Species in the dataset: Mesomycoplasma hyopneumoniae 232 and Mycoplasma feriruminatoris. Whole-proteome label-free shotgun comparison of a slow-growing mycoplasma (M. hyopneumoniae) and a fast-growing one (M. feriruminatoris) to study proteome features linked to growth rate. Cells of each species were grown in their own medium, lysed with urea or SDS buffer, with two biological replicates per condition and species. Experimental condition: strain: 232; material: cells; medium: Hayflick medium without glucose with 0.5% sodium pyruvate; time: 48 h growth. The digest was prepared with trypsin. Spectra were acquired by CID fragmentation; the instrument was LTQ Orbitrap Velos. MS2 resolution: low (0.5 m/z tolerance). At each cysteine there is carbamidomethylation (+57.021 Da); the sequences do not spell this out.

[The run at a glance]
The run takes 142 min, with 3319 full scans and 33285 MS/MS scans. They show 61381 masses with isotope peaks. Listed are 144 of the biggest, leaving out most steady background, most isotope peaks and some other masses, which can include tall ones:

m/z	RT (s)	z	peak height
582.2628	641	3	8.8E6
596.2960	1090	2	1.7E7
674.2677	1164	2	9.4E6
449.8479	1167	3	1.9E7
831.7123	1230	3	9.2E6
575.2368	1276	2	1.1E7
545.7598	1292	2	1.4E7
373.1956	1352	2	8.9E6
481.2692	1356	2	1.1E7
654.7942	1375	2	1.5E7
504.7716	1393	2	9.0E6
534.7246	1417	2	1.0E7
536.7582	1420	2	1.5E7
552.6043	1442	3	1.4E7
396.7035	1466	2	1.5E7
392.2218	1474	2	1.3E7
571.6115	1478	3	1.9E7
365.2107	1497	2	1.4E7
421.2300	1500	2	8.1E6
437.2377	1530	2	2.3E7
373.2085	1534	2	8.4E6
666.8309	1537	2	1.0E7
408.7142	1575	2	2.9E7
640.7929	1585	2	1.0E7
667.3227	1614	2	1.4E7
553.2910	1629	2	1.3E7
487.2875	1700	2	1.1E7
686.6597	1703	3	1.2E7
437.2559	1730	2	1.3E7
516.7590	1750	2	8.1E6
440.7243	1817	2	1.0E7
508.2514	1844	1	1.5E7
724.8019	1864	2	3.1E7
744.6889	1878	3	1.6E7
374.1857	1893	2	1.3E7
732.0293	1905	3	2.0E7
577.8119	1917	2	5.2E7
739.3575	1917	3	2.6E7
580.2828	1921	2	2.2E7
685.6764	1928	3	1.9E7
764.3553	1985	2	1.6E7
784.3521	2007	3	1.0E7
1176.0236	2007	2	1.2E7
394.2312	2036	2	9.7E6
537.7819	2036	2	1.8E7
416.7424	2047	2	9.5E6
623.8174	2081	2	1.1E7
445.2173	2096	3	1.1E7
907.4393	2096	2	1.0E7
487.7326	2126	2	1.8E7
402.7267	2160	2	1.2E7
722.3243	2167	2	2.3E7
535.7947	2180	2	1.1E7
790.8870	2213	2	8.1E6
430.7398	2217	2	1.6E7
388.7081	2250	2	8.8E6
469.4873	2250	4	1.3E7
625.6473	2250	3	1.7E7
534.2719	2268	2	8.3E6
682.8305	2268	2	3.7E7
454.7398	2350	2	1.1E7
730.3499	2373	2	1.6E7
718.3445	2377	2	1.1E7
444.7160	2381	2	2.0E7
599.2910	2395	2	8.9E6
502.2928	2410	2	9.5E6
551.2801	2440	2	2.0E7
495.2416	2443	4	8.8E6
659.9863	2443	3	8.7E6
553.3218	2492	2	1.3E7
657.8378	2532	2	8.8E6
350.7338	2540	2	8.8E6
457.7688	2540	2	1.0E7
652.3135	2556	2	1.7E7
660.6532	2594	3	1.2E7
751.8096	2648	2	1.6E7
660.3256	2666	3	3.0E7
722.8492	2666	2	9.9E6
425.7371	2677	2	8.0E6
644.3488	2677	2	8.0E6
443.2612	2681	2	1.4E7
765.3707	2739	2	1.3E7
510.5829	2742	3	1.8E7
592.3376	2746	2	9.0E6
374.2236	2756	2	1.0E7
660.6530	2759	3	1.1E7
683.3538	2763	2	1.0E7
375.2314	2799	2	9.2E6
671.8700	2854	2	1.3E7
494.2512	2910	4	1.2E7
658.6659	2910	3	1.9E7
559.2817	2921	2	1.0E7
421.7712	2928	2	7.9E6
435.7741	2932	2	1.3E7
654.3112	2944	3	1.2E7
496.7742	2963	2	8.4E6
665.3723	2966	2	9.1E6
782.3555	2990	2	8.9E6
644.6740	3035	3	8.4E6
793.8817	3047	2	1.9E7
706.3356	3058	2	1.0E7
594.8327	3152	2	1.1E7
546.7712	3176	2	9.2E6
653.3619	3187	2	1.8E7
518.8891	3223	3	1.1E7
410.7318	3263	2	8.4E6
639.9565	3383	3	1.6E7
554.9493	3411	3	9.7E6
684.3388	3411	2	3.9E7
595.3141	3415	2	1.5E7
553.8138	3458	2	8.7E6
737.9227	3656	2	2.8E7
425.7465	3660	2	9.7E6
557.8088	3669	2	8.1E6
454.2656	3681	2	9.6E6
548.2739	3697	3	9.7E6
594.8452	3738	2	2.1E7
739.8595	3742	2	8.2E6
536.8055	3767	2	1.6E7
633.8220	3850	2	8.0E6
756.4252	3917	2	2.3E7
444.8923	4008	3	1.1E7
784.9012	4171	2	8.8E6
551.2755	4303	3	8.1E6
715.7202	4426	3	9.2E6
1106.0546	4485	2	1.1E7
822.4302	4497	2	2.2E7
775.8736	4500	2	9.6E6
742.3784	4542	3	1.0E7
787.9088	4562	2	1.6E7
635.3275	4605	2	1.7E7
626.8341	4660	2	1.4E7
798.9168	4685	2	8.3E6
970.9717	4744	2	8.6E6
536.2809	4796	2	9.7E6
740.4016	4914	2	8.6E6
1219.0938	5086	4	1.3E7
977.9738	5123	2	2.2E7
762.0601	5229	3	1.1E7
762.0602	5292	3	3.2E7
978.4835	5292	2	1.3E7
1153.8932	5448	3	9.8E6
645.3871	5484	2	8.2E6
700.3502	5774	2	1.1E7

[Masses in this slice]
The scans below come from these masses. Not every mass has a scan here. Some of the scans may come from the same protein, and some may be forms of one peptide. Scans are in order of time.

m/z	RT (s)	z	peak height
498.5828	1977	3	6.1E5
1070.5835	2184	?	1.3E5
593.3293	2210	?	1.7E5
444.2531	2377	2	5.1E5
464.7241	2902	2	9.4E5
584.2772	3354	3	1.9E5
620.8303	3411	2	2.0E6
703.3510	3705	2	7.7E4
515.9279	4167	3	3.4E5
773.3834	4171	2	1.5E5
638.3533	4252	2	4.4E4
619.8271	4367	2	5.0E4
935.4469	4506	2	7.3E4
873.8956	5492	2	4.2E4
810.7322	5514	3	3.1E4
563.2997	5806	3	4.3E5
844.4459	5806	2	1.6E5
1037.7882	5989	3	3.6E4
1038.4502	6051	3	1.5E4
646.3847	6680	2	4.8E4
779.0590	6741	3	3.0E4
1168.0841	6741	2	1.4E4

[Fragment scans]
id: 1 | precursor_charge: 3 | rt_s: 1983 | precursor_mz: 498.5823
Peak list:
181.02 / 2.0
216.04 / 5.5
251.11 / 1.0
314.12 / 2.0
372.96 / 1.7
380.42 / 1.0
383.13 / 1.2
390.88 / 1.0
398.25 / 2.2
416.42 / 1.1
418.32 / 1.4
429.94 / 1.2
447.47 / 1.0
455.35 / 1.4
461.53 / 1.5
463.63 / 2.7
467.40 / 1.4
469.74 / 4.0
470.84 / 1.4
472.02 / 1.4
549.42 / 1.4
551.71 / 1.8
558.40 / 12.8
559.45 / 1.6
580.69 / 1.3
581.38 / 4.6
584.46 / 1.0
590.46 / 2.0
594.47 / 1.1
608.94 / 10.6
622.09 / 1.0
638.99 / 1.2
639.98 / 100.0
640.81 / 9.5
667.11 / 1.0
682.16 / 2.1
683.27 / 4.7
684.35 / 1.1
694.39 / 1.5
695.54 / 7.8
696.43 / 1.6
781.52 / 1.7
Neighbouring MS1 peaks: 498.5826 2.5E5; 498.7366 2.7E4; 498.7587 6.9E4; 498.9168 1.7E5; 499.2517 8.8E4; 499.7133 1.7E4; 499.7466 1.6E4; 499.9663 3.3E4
Top candidate: no reliable match

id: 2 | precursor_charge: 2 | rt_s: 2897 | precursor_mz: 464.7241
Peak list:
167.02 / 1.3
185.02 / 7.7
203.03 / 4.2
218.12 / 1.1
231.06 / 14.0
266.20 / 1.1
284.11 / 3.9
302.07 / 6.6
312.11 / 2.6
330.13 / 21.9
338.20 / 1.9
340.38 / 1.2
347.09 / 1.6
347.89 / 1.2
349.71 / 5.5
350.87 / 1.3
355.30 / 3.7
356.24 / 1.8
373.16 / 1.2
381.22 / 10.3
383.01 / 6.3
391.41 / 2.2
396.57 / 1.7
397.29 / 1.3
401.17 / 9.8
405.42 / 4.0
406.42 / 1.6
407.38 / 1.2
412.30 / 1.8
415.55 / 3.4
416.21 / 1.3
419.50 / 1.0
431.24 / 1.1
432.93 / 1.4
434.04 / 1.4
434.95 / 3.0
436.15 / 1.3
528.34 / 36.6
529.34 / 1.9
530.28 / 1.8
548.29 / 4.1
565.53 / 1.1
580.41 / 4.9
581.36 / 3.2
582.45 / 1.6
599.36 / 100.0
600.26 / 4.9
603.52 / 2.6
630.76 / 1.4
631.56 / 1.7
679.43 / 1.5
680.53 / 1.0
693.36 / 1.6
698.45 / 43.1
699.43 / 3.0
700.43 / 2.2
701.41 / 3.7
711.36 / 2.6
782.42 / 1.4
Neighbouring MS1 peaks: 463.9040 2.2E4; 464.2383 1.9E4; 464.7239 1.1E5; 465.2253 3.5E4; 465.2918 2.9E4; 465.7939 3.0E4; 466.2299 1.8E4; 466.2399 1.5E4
Top candidate: DDVAFYAK - 99%
Protein: YhcH/YjgK/YiaL family protein (mhp136, Q601R5, Mesomycoplasma hyopneumoniae)
Marked peaks: 203.03: a2, 231.06: b2, 312.11: b3-H2O, 330.13: b3, 349.71: y6^2, 381.22: y3, 401.17: b4, 528.34: y4, 529.34: y4 M+1, 548.29: b5, 599.36: y5, 600.26: y5 M+1, 698.45: y6, 699.43: y6 M+1, 711.36: b6

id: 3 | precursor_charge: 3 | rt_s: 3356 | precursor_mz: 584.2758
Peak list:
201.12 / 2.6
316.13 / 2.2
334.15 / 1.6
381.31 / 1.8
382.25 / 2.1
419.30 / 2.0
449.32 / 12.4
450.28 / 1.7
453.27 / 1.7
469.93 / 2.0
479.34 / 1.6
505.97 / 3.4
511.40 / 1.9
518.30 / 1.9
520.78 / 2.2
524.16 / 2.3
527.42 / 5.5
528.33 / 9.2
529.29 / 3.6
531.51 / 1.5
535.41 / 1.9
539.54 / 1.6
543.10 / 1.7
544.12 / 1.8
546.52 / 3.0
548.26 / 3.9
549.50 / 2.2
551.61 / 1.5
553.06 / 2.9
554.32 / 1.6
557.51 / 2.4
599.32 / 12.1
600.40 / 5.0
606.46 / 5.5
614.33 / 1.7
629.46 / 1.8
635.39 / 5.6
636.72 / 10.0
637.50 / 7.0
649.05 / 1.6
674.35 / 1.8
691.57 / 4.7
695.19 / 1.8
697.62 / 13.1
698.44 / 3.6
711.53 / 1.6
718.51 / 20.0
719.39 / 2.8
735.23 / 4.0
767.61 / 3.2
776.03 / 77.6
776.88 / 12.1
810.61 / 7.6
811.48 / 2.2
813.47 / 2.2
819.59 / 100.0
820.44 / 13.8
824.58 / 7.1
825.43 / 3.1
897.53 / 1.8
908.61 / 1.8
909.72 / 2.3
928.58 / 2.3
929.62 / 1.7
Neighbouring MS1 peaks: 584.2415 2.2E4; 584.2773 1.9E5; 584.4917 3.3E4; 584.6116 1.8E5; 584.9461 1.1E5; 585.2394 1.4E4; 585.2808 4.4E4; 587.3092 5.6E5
Top candidate: ISDYSEKDDVAFYAK - 99%
Protein: YhcH/YjgK/YiaL family protein (mhp136, Q601R5, Mesomycoplasma hyopneumoniae)
Marked peaks: 316.13: b3, 469.93: b8^2, 527.42: b9^2, 528.33: y4, 529.29: y4 M+1, 548.26: b5-H2O, 599.32: y5, 600.40: y5 M+1, 636.72: y11^2, 718.51: y12^2, 776.03: y13^2, 813.47: y7, 819.59: y14^2, 928.58: y8, 929.62: y8 M+1

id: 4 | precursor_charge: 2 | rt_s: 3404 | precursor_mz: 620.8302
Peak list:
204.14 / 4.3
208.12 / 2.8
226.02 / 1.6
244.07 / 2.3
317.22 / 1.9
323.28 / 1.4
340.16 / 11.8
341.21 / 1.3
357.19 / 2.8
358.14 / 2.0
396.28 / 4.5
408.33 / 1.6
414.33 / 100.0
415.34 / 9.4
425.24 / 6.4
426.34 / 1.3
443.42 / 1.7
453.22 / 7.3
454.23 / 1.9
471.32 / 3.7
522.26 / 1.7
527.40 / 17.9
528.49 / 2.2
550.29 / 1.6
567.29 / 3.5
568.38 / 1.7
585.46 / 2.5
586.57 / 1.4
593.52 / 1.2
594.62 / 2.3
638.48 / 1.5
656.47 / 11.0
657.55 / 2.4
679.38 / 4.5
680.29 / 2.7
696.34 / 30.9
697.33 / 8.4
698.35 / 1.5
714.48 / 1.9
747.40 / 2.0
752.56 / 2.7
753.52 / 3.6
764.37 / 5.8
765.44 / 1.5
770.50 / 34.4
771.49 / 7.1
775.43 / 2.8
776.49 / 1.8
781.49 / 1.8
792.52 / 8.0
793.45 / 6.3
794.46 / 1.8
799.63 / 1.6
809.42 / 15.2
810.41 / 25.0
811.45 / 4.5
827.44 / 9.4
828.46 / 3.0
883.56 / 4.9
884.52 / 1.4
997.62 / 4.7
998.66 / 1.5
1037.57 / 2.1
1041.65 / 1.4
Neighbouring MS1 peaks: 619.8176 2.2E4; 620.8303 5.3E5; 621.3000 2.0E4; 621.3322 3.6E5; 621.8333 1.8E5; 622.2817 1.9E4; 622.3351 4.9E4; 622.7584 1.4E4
Top candidate: ENNLNEIPLGK - 99%
Protein: YhcH/YjgK/YiaL family protein (mhp136, Q601R5, Mesomycoplasma hyopneumoniae)
Marked peaks: 204.14: y2, 244.07: b2, 317.22: y3, 340.16: b3-H2O, 396.28: y4-H2O, 414.33: y4, 415.34: y4 M+1, 453.22: b4-H2O, 471.32: b4, 527.40: y5, 528.49: y5 M+1, 567.29: b5-H2O, 656.47: y6, 657.55: y6 M+1, 696.34: b6-H2O, 752.56: y7-H2O, 753.52: y7-NH3, 770.50: y7, 771.49: y7 M+1, 809.42: b7-H2O, 810.41: b7-NH3, 811.45: b7-NH3 M+1, 827.44: b7, 828.46: b7 M+1, 883.56: y8, 884.52: y8 M+1, 997.62: y9, 998.66: y9 M+1, 1037.57: b9

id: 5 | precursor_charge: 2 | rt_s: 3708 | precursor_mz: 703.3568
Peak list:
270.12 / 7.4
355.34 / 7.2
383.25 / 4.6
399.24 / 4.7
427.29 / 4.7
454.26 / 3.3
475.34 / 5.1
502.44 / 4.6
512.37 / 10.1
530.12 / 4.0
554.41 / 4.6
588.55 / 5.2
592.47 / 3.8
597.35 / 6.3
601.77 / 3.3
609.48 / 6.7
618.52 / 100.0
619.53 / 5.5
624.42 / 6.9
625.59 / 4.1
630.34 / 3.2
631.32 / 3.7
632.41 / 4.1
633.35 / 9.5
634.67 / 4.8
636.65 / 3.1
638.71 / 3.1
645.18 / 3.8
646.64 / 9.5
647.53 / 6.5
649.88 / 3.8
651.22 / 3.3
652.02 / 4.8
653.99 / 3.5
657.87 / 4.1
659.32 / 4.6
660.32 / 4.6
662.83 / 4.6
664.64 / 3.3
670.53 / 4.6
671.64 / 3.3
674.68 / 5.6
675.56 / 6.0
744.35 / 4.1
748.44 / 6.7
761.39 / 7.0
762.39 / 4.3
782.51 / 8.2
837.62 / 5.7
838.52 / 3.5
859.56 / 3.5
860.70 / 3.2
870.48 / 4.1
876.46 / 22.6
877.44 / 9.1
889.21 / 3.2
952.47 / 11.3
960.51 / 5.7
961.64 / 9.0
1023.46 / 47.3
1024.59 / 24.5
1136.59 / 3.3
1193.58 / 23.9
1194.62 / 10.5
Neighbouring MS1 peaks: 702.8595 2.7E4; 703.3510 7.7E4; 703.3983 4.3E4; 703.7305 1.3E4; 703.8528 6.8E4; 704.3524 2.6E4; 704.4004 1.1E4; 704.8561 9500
Top candidate: IVGIFDQNDQEK - 85%
Protein: ABC transporter ATP binding protein (mhp021, Q602C9, Mesomycoplasma hyopneumoniae)
Marked peaks: 270.12: b3, 355.34: a4, 383.25: b4, 502.44: a5, 512.37: b5-H2O, 597.35: y10^2, 633.35: y5, 744.35: y6-NH3, 761.39: y6, 762.39: y6 M+1, 870.48: b8-NH3, 876.46: y7, 877.44: y7 M+1, 1023.46: y8, 1024.59: y8 M+1, 1136.59: y9, 1193.58: y10, 1194.62: y10 M+1

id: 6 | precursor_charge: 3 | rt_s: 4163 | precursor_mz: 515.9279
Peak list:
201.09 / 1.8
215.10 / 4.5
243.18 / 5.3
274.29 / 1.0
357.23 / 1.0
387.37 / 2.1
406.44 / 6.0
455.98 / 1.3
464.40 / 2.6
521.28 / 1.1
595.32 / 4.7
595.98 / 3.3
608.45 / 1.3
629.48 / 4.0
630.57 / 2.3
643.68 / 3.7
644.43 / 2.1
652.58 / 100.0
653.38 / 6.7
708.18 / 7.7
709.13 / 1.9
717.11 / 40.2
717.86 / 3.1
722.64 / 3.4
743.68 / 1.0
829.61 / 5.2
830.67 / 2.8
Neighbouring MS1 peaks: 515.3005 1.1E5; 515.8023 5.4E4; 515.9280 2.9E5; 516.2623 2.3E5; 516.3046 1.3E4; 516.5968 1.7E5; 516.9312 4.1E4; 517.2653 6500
Top candidate: IENFDRYSFLNK - 99%
Protein: YhcH/YjgK/YiaL family protein (mhp136, Q601R5, Mesomycoplasma hyopneumoniae)
Marked peaks: 215.10: a2, 464.40: y7^2, 595.32: y9^2, 652.58: y10^2, 717.11: y11^2

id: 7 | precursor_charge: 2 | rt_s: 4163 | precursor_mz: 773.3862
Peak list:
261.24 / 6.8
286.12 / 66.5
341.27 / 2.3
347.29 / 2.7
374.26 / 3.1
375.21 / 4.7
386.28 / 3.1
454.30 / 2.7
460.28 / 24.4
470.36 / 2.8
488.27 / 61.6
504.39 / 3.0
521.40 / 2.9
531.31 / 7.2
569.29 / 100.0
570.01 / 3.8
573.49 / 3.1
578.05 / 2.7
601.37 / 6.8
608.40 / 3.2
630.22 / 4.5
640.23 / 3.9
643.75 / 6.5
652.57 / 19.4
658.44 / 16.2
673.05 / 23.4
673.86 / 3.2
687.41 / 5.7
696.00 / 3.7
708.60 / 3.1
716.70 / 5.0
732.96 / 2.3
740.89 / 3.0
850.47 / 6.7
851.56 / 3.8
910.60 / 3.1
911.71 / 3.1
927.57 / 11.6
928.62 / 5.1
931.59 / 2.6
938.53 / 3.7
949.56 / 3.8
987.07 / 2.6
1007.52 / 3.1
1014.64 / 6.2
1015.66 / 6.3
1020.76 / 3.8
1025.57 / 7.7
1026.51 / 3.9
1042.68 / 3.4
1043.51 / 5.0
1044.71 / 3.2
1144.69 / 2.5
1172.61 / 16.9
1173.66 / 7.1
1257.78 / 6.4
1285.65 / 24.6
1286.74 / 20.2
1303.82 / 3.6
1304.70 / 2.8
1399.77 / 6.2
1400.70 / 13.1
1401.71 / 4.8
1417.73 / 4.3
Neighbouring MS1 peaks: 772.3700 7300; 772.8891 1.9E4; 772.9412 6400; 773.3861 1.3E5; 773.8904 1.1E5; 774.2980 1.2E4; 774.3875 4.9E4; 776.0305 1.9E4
Top candidate: IENFDRYSFLNK - 99%
Protein: YhcH/YjgK/YiaL family protein (mhp136, Q601R5, Mesomycoplasma hyopneumoniae)
Marked peaks: 261.24: y2, 374.26: y3, 386.28: y6^2, 521.40: y4, 601.37: b5-H2O, 608.40: y5, 652.57: y10^2, 927.57: y7, 928.62: y7 M+1, 938.53: b7, 1007.52: b8-H2O, 1042.68: y8, 1172.61: b9, 1173.66: b9 M+1, 1285.65: b10, 1286.74: b10 M+1, 1303.82: y10, 1304.70: y10 M+1, 1399.77: b11

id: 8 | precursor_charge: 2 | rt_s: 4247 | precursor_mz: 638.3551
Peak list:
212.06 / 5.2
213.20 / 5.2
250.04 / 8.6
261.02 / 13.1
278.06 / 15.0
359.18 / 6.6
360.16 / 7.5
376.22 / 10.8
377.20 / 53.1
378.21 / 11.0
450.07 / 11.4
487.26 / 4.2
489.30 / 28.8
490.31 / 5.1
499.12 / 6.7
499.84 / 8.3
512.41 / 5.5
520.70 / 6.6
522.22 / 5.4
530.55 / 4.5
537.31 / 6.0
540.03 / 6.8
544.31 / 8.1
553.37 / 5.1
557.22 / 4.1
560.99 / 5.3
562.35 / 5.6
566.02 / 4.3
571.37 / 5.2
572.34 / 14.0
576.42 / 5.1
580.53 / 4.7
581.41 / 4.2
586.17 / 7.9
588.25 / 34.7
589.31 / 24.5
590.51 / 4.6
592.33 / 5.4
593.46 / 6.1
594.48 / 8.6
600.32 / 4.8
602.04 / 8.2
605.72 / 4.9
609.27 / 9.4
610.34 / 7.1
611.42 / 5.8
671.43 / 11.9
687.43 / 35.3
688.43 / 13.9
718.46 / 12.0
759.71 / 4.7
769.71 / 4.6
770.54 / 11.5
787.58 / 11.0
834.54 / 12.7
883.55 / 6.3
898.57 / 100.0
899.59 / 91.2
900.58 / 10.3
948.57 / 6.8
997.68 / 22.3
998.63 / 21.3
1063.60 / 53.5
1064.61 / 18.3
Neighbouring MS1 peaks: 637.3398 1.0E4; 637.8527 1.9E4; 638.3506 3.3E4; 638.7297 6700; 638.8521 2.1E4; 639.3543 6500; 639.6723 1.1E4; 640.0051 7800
Top candidate: IVDNFVVLDNK - 90%
Protein: Uncharacterized protein (mhp350, Q600V4, Mesomycoplasma hyopneumoniae)
Marked peaks: 213.20: b2, 359.18: y3-NH3, 376.22: y3, 489.30: y4, 490.31: y4 M+1, 572.34: b5-NH3, 588.25: y5, 671.43: b6-NH3, 687.43: y6, 688.43: b6, 770.54: b7-NH3, 787.58: b7, 834.54: y7, 883.55: b8-NH3, 900.58: b8, 948.57: y8, 1063.60: y9, 1064.61: y9 M+1

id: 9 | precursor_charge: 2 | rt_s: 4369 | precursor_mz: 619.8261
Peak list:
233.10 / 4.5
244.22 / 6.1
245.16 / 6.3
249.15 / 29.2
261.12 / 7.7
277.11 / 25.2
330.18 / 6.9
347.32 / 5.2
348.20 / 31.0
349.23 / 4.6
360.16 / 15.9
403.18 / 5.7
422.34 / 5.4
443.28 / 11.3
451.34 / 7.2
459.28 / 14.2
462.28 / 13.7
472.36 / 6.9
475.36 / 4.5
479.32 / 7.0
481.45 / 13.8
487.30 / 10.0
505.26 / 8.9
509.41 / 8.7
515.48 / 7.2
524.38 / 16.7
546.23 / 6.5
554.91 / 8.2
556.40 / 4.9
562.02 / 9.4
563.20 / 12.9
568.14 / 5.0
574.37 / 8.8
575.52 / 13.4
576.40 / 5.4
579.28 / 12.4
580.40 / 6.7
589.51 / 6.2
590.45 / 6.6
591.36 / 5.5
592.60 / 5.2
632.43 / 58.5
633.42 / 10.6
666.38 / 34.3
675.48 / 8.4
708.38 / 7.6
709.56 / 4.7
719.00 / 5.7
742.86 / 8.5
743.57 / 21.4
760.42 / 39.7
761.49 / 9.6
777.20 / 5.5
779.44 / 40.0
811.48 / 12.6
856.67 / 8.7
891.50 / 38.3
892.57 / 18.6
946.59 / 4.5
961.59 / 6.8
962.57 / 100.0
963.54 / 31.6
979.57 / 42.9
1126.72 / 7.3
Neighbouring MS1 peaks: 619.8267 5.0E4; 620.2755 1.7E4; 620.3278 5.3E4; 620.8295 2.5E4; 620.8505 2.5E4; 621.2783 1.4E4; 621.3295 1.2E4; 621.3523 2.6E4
Top candidate: LYAMQGLDLSK - 99%
Protein: Uncharacterized protein (mhp350, Q600V4, Mesomycoplasma hyopneumoniae)
Marked peaks: 249.15: a2, 277.11: b2, 330.18: b3-H2O, 347.32: y3, 348.20: b3, 451.34: a4, 462.28: y4, 479.32: b4, 575.52: y5, 576.40: y5 M+1, 590.45: b5-NH3, 632.43: y6, 633.42: y6 M+1, 760.42: y7, 761.49: y7 M+1, 891.50: y8, 892.57: y8 M+1, 962.57: y9, 963.54: y9 M+1

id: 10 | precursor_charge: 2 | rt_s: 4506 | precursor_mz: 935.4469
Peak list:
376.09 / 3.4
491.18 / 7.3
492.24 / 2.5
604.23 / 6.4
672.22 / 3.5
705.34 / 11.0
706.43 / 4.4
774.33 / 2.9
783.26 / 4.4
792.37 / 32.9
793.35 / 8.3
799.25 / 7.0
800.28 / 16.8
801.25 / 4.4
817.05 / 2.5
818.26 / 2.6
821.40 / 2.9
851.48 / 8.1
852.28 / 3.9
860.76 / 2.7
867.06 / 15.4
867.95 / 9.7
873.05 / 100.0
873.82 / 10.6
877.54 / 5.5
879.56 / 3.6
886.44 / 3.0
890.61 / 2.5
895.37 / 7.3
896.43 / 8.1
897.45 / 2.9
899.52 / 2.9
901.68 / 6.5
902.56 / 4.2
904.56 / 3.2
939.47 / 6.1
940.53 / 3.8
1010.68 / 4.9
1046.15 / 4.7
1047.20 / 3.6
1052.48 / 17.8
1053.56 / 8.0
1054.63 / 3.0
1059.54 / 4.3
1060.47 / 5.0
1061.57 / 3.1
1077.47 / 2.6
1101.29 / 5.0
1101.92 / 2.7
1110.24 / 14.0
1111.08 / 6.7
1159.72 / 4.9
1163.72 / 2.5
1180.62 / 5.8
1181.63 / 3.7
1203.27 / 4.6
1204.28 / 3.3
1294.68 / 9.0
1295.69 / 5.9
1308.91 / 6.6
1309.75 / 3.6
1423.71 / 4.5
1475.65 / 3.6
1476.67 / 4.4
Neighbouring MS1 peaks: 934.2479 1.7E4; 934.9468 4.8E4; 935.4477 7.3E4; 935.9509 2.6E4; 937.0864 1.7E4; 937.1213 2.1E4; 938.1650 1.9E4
Top candidate: QSTEENQIFSTLDQTK with an M+1 precursor - 99%
Protein: Uncharacterized protein (mhp350, Q600V4, Mesomycoplasma hyopneumoniae)
Marked peaks: 376.09: y3, 491.18: y4, 492.24: y4 M+1, 604.23: y5, 672.22: b6-NH3, 705.34: y6, 706.43: y6 M+1, 774.33: y7-H2O, 792.37: y7, 793.35: y7 M+1, 799.25: b7-H2O, 800.28: b7-NH3, 801.25: b7-NH3 M+1, 939.47: y8, 940.53: y8 M+1, 1052.48: y9, 1053.56: y9 M+1, 1059.54: b9-H2O, 1060.47: b9-NH3, 1061.57: b9-NH3 M+1, 1077.47: b9, 1180.62: y10, 1181.63: y10 M+1, 1294.68: y11, 1295.69: y11 M+1, 1423.71: y12, 1475.65: b13-H2O, 1476.67: b13-NH3

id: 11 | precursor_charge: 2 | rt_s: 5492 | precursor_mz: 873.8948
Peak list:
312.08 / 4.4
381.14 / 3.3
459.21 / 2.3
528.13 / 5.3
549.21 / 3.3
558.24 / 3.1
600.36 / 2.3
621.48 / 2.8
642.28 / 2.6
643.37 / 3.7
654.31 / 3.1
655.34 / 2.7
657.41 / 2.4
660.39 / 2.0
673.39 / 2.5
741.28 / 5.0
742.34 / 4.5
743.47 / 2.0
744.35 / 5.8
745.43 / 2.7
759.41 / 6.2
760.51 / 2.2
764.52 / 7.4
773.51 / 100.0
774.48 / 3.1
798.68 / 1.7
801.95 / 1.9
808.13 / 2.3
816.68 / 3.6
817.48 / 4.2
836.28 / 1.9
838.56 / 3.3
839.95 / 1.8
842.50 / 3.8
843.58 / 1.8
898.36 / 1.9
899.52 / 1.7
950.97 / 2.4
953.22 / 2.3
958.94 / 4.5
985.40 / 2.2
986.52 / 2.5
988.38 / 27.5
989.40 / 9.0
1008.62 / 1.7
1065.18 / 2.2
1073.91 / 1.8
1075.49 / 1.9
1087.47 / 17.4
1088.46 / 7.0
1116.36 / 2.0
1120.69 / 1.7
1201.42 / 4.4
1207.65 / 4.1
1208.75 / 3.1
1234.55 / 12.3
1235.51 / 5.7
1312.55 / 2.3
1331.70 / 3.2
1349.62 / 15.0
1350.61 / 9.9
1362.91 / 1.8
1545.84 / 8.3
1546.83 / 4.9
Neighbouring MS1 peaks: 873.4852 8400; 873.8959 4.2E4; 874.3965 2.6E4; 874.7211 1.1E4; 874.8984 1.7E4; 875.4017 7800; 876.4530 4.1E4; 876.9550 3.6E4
Top candidate: NSPVDFVDESEFFSK - 99%
Protein: ABC transporter ATP binding protein (mhp021, Q602C9, Mesomycoplasma hyopneumoniae)
Marked peaks: 528.13: y4, 642.28: b6-H2O, 643.37: b6-NH3, 657.41: y5, 660.39: b6, 741.28: b7-H2O, 744.35: y6, 745.43: y6 M+1, 759.41: b7, 760.51: b7 M+1, 773.51: y13^2, 985.40: b9-H2O, 986.52: b9-NH3, 988.38: y8, 989.40: y8 M+1, 1087.47: y9, 1088.46: y9 M+1, 1201.42: b11-H2O, 1234.55: y10, 1235.51: y10 M+1, 1331.70: y11-H2O, 1349.62: y11, 1350.61: y11 M+1, 1545.84: y13, 1546.83: y13 M+1

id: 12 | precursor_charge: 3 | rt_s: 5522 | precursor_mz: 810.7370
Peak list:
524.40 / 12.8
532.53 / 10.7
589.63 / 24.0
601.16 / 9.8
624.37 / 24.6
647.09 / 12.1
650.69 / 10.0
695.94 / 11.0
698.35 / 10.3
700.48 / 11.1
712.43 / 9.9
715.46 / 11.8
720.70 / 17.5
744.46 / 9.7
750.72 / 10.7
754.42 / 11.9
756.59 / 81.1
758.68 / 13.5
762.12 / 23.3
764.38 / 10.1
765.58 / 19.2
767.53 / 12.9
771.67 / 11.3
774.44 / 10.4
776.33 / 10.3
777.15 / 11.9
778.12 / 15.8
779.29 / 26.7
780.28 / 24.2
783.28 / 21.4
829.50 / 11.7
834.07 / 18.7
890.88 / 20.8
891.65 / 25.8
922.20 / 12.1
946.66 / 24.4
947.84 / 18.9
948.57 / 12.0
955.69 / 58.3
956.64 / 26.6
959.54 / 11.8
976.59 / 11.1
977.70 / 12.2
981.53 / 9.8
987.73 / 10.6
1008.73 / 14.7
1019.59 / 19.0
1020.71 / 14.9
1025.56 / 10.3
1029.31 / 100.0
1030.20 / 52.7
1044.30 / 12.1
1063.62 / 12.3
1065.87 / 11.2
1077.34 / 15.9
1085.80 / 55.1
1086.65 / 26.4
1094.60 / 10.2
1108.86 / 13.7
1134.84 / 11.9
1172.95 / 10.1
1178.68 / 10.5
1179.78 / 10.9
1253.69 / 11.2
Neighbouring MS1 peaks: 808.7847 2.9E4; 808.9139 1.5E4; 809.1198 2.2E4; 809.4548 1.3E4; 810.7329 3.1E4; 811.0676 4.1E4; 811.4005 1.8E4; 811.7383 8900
Top candidate: YPLFENNLFDNSFNNNALRK - 99%
Protein: Uncharacterized protein (mhp350, Q600V4, Mesomycoplasma hyopneumoniae)
Marked peaks: 589.63: y10^2, 647.09: y11^2, 715.46: y6, 720.70: y12^2, 756.59: y19^3, 764.38: b6, 777.15: y13^2, 829.50: y7, 834.07: y14^2, 890.88: y15^2, 955.69: y16^2, 959.54: y8-NH3, 976.59: y8, 1029.31: y17^2, 1063.62: y9, 1085.80: y18^2, 1253.69: b10

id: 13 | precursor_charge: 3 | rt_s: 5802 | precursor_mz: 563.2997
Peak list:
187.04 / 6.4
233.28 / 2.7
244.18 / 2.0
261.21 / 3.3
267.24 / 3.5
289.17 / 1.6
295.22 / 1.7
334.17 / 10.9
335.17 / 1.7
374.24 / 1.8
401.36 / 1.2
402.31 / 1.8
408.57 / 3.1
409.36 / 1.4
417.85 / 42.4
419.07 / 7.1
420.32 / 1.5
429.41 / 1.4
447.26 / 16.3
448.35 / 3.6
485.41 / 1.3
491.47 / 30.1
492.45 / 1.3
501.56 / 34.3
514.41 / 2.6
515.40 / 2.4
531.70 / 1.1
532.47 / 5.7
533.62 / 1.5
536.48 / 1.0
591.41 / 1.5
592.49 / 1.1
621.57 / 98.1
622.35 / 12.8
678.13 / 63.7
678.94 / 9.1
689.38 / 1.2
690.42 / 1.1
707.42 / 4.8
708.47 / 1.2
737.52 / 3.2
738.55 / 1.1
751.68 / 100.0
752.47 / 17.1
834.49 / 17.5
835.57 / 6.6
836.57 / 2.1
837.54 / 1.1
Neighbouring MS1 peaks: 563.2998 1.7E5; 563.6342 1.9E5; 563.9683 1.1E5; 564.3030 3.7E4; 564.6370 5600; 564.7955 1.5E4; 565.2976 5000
Top candidate: GEFLIFFPGDAHLPK - 99%
Protein: YhcH/YjgK/YiaL family protein (mhp136, Q601R5, Mesomycoplasma hyopneumoniae)
Marked peaks: 187.04: b2, 244.18: y2, 334.17: b3, 417.85: y8^2, 447.26: b4, 448.35: b4 M+1, 491.47: y9^2, 501.56: y13^3, 621.57: y11^2, 678.13: y12^2, 707.42: b6, 708.47: b6 M+1, 737.52: y7, 738.55: y7 M+1, 751.68: y13^2, 834.49: y8, 835.57: y8 M+1

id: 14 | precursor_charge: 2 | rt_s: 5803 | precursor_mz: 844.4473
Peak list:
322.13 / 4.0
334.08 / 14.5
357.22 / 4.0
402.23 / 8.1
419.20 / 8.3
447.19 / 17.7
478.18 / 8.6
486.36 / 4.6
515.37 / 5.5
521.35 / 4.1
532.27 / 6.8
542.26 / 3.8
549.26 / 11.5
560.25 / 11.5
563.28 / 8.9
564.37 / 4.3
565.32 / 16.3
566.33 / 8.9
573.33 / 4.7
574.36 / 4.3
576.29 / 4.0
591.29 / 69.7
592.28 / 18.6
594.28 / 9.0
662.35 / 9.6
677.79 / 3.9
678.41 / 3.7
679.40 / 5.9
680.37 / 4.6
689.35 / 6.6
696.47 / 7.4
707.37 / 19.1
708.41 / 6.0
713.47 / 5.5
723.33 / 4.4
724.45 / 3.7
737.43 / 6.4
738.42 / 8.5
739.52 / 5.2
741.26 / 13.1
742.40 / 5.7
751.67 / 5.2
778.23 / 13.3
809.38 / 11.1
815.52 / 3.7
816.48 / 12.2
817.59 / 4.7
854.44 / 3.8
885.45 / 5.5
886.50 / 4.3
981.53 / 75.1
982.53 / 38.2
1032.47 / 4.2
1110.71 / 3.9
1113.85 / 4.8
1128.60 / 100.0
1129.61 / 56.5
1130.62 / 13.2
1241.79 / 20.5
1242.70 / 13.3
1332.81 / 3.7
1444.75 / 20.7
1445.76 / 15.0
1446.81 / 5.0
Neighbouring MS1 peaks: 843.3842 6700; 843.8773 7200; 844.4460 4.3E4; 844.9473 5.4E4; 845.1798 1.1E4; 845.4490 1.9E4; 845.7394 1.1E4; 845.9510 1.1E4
Same neutral mass as scan 13, in a different charge state and at about the same time. Shared peaks include that scan's b3, b4, b6, y7 and y12^2.
Top candidate: GEFLIFFPGDAHLPK - 99%
Protein: YhcH/YjgK/YiaL family protein (mhp136, Q601R5, Mesomycoplasma hyopneumoniae)
Marked peaks: 334.08: b3, 357.22: y3, 419.20: a4, 447.19: b4, 532.27: a5, 542.26: b5-H2O, 560.25: b5, 565.32: y5, 662.35: y6-H2O, 677.79: y12^2, 679.40: a6, 680.37: y6, 689.35: b6-H2O, 707.37: b6, 708.41: b6 M+1, 737.43: y7, 816.48: y8-H2O, 817.59: y8-H2O M+1, 854.44: b7, 981.53: y9, 982.53: y9 M+1, 1110.71: y10-H2O, 1128.60: y10, 1129.61: y10 M+1, 1241.79: y11, 1242.70: y11 M+1, 1444.75: b13, 1445.76: b13 M+1

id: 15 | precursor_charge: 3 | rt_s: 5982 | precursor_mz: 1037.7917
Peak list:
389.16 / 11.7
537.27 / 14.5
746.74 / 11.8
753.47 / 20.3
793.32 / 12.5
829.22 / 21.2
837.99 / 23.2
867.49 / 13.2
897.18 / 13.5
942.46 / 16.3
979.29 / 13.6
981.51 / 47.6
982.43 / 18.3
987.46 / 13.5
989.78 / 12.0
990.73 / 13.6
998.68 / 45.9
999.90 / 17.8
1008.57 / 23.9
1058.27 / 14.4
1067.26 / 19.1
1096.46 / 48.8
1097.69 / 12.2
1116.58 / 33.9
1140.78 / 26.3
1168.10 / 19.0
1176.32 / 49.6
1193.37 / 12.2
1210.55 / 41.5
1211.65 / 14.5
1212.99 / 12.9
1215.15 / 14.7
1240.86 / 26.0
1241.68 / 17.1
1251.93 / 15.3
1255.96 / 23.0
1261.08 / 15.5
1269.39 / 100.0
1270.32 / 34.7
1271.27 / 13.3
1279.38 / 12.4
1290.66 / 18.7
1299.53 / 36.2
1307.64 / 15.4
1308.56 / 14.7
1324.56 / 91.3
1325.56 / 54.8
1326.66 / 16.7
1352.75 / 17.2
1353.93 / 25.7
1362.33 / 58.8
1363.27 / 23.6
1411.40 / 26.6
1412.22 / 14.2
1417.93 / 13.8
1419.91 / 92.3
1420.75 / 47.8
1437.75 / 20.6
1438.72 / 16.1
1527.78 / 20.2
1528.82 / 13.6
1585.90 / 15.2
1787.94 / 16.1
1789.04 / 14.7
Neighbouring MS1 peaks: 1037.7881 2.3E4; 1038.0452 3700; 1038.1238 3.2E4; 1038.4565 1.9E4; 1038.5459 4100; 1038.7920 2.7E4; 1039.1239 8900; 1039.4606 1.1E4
Top candidate: SWDWGEAFHPSNLFINNDNNSEEFNK - 99%
Protein: Uncharacterized protein (mhp350, Q600V4, Mesomycoplasma hyopneumoniae)
Marked peaks: 389.16: b3, 537.27: y4, 753.47: y6, 793.32: y13^2, 829.22: b14-H2O^2, 837.99: b14^2, 867.49: y7, 942.46: b16-H2O^2, 979.29: b8, 981.51: y8, 982.43: y8 M+1, 998.68: y17^2, 1008.57: b17^2, 1067.26: y18^2, 1096.46: y9, 1116.58: b9, 1140.78: y19^2, 1176.32: y20^2, 1210.55: y10, 1211.65: y10 M+1, 1240.86: y21^2, 1269.39: y22^2, 1279.38: b22-H2O^2, 1307.64: y11-NH3, 1308.56: y11-NH3 M+1, 1324.56: y11, 1325.56: y11 M+1, 1352.75: b23^2, 1362.33: y23^2, 1419.91: y24^2, 1437.75: y12, 1438.72: y12 M+1, 1527.78: b13, 1528.82: b13 M+1, 1787.94: b15, 1789.04: b15 M+1

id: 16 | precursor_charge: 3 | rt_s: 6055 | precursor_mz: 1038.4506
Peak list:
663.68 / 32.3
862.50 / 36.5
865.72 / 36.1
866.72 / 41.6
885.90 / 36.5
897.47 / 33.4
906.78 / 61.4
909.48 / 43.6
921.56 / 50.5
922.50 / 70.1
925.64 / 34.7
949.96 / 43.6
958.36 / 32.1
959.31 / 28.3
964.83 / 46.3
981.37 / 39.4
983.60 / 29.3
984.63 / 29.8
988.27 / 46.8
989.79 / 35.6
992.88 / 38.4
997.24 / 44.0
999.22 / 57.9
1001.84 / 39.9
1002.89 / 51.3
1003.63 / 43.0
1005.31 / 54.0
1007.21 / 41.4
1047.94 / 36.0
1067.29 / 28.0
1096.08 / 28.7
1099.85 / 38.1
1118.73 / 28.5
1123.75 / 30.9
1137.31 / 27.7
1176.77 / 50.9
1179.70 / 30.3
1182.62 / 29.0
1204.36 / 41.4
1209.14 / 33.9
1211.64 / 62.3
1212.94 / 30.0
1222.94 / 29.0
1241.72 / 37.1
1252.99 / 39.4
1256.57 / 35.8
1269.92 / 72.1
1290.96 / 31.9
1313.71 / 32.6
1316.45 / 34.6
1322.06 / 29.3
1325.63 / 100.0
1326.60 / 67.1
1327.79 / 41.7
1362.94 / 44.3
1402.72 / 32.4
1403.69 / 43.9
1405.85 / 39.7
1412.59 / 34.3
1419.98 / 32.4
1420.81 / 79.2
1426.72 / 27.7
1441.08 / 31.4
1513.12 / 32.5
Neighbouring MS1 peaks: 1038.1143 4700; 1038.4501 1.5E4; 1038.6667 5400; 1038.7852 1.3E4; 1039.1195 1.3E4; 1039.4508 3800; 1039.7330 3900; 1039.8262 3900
Top candidate: SWDWGEAFHPSNLFINN(deam)DNNSEEFNK with an M+1 precursor - 60% / SWDWGEAFHPSNLFIN(deam)N(deam)DNNSEEFNK - 10% / SWDWGEAFHPSN(deam)LFINN(deam)DNNSEEFNK - 5%
Protein: Uncharacterized protein (mhp350, Q600V4, Mesomycoplasma hyopneumoniae), if the peptide is right
Marked peaks for the first candidate: 906.78: y15^2, 981.37: y8, 999.22: y17^2, 1067.29: y18^2, 1123.75: b19^2, 1176.77: y20^2, 1211.64: y10, 1269.92: y22^2, 1325.63: y11, 1326.60: y11 M+1, 1362.94: y23^2, 1419.98: y24^2, 1426.72: b24^2, 1513.12: y25^2

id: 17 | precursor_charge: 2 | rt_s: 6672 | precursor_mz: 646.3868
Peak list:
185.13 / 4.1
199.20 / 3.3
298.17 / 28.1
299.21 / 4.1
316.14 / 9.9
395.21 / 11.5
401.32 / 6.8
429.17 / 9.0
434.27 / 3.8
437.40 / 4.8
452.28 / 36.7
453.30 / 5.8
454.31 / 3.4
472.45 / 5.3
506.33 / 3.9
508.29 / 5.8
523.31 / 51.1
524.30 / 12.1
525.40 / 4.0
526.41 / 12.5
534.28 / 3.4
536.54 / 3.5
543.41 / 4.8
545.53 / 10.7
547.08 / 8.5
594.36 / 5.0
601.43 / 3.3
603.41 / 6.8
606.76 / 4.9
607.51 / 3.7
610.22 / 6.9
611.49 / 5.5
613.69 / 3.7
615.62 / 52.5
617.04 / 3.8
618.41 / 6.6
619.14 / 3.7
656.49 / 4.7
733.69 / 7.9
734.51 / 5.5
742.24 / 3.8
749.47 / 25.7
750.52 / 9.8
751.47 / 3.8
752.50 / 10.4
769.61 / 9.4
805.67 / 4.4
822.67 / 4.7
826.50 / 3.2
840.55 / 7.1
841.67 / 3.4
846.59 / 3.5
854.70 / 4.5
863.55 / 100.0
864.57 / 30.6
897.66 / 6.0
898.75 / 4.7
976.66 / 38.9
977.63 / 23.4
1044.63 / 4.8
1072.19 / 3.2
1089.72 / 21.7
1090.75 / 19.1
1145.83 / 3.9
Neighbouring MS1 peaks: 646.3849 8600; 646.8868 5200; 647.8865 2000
Top candidate: TTLINLIAGFTK - 99%
Protein: ABC transporter ATP binding protein (mhp021, Q602C9, Mesomycoplasma hyopneumoniae)
Marked peaks: 185.13: b2-H2O, 298.17: b3-H2O, 316.14: b3, 395.21: y3, 401.32: a4, 429.17: b4, 434.27: y4-H2O, 452.28: y4, 453.30: y4 M+1, 506.33: y5-NH3, 523.31: y5, 524.30: y5 M+1, 526.41: b5-NH3, 543.41: b5, 545.53: y10^2, 618.41: y6-H2O, 656.49: b6, 749.47: y7, 750.52: y7 M+1, 752.50: b7-NH3, 769.61: b7, 822.67: b8-H2O, 840.55: b8, 841.67: b8 M+1, 846.59: y8-NH3, 863.55: y8, 864.57: y8 M+1, 897.66: b9, 976.66: y9, 977.63: y9 M+1, 1044.63: b10, 1089.72: y10, 1145.83: b11

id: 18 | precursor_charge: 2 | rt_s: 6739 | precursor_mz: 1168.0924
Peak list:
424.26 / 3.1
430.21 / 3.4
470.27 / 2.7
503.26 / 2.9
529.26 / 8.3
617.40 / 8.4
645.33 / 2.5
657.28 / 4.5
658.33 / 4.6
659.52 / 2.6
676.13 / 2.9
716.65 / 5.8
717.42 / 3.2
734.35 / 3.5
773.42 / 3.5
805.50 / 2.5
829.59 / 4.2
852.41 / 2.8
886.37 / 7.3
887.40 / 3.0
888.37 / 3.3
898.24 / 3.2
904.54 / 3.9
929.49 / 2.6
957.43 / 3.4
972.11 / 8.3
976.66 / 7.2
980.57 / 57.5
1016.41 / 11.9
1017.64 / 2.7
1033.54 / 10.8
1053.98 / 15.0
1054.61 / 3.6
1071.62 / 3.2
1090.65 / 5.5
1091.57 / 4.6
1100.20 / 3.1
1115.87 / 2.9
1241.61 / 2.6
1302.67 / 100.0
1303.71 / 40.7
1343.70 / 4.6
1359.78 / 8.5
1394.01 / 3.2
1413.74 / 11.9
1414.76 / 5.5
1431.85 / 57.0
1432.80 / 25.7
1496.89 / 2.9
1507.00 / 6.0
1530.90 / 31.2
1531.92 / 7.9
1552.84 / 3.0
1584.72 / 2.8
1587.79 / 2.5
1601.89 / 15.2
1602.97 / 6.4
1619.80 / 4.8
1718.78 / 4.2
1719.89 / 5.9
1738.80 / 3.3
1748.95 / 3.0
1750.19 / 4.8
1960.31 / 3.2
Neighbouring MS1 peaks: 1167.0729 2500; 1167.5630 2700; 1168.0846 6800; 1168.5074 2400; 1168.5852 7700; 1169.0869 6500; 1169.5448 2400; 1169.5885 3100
Top candidate: DLFPNFAVEPDNFIVNDLQK - 90%
Protein: Uncharacterized protein (mhp350, Q600V4, Mesomycoplasma hyopneumoniae)
Marked peaks: 503.26: y4, 617.40: y5, 734.35: b6, 805.50: b7, 829.59: y7, 904.54: b8, 976.66: y8, 980.57: y17^2, 1016.41: b9-NH3, 1033.54: b9, 1053.98: y18^2, 1090.65: y9, 1091.57: y9 M+1, 1302.67: y11, 1303.71: y11 M+1, 1359.78: b12, 1413.74: y12-H2O, 1431.85: y12, 1432.80: y12 M+1, 1530.90: y13, 1531.92: y13 M+1, 1601.89: y14, 1619.80: b14, 1718.78: b15, 1748.95: y15

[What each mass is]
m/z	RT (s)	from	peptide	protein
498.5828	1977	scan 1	unknown	-
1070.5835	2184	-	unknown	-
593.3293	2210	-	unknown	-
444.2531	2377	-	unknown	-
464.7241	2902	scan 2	DDVAFYAK	mhp136
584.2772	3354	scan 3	ISDYSEKDDVAFYAK	mhp136
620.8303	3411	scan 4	ENNLNEIPLGK	mhp136
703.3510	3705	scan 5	IVGIFDQNDQEK	mhp021
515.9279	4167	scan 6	IENFDRYSFLNK	mhp136
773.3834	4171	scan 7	IENFDRYSFLNK	mhp136
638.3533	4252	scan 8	IVDNFVVLDNK	mhp350
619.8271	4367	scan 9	LYAMQGLDLSK	mhp350
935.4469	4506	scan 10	QSTEENQIFSTLDQTK with an M+1 precursor	mhp350
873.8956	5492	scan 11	NSPVDFVDESEFFSK	mhp021
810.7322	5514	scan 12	YPLFENNLFDNSFNNNALRK	mhp350
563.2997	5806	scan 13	GEFLIFFPGDAHLPK	mhp136
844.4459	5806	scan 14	GEFLIFFPGDAHLPK	mhp136
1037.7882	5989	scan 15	SWDWGEAFHPSNLFINNDNNSEEFNK	mhp350
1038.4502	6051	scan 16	SWDWGEAFHPSNLFINN(deam)DNNSEEFNK with an M+1 precursor (uncertain)	mhp350, if the peptide is right
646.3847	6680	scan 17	TTLINLIAGFTK	mhp021
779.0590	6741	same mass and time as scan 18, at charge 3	DLFPNFAVEPDNFIVNDLQK	mhp350
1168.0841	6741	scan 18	DLFPNFAVEPDNFIVNDLQK	mhp350

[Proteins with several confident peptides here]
- Scans 2, 3, 4, 6, 7, 13 and 14: 5 peptides of YhcH/YjgK/YiaL family protein (mhp136, Q601R5, Mesomycoplasma hyopneumoniae). These scans cover residues 49-60, 71-81, 137-151 and 163-177 of its 194 residues.
- Scans 5, 11 and 17: 3 peptides of ABC transporter ATP binding protein (mhp021, Q602C9, Mesomycoplasma hyopneumoniae). These scans cover residues 41-52, 347-361 and 536-547 of its 758 residues.
- Scans 8, 9, 10, 12, 15 and 18: 6 peptides of Uncharacterized protein (mhp350, Q600V4, Mesomycoplasma hyopneumoniae). These scans cover residues 97-116, 148-158, 339-365, 376-401 and 436-455 of its 490 residues. Scan 16 may belong here too.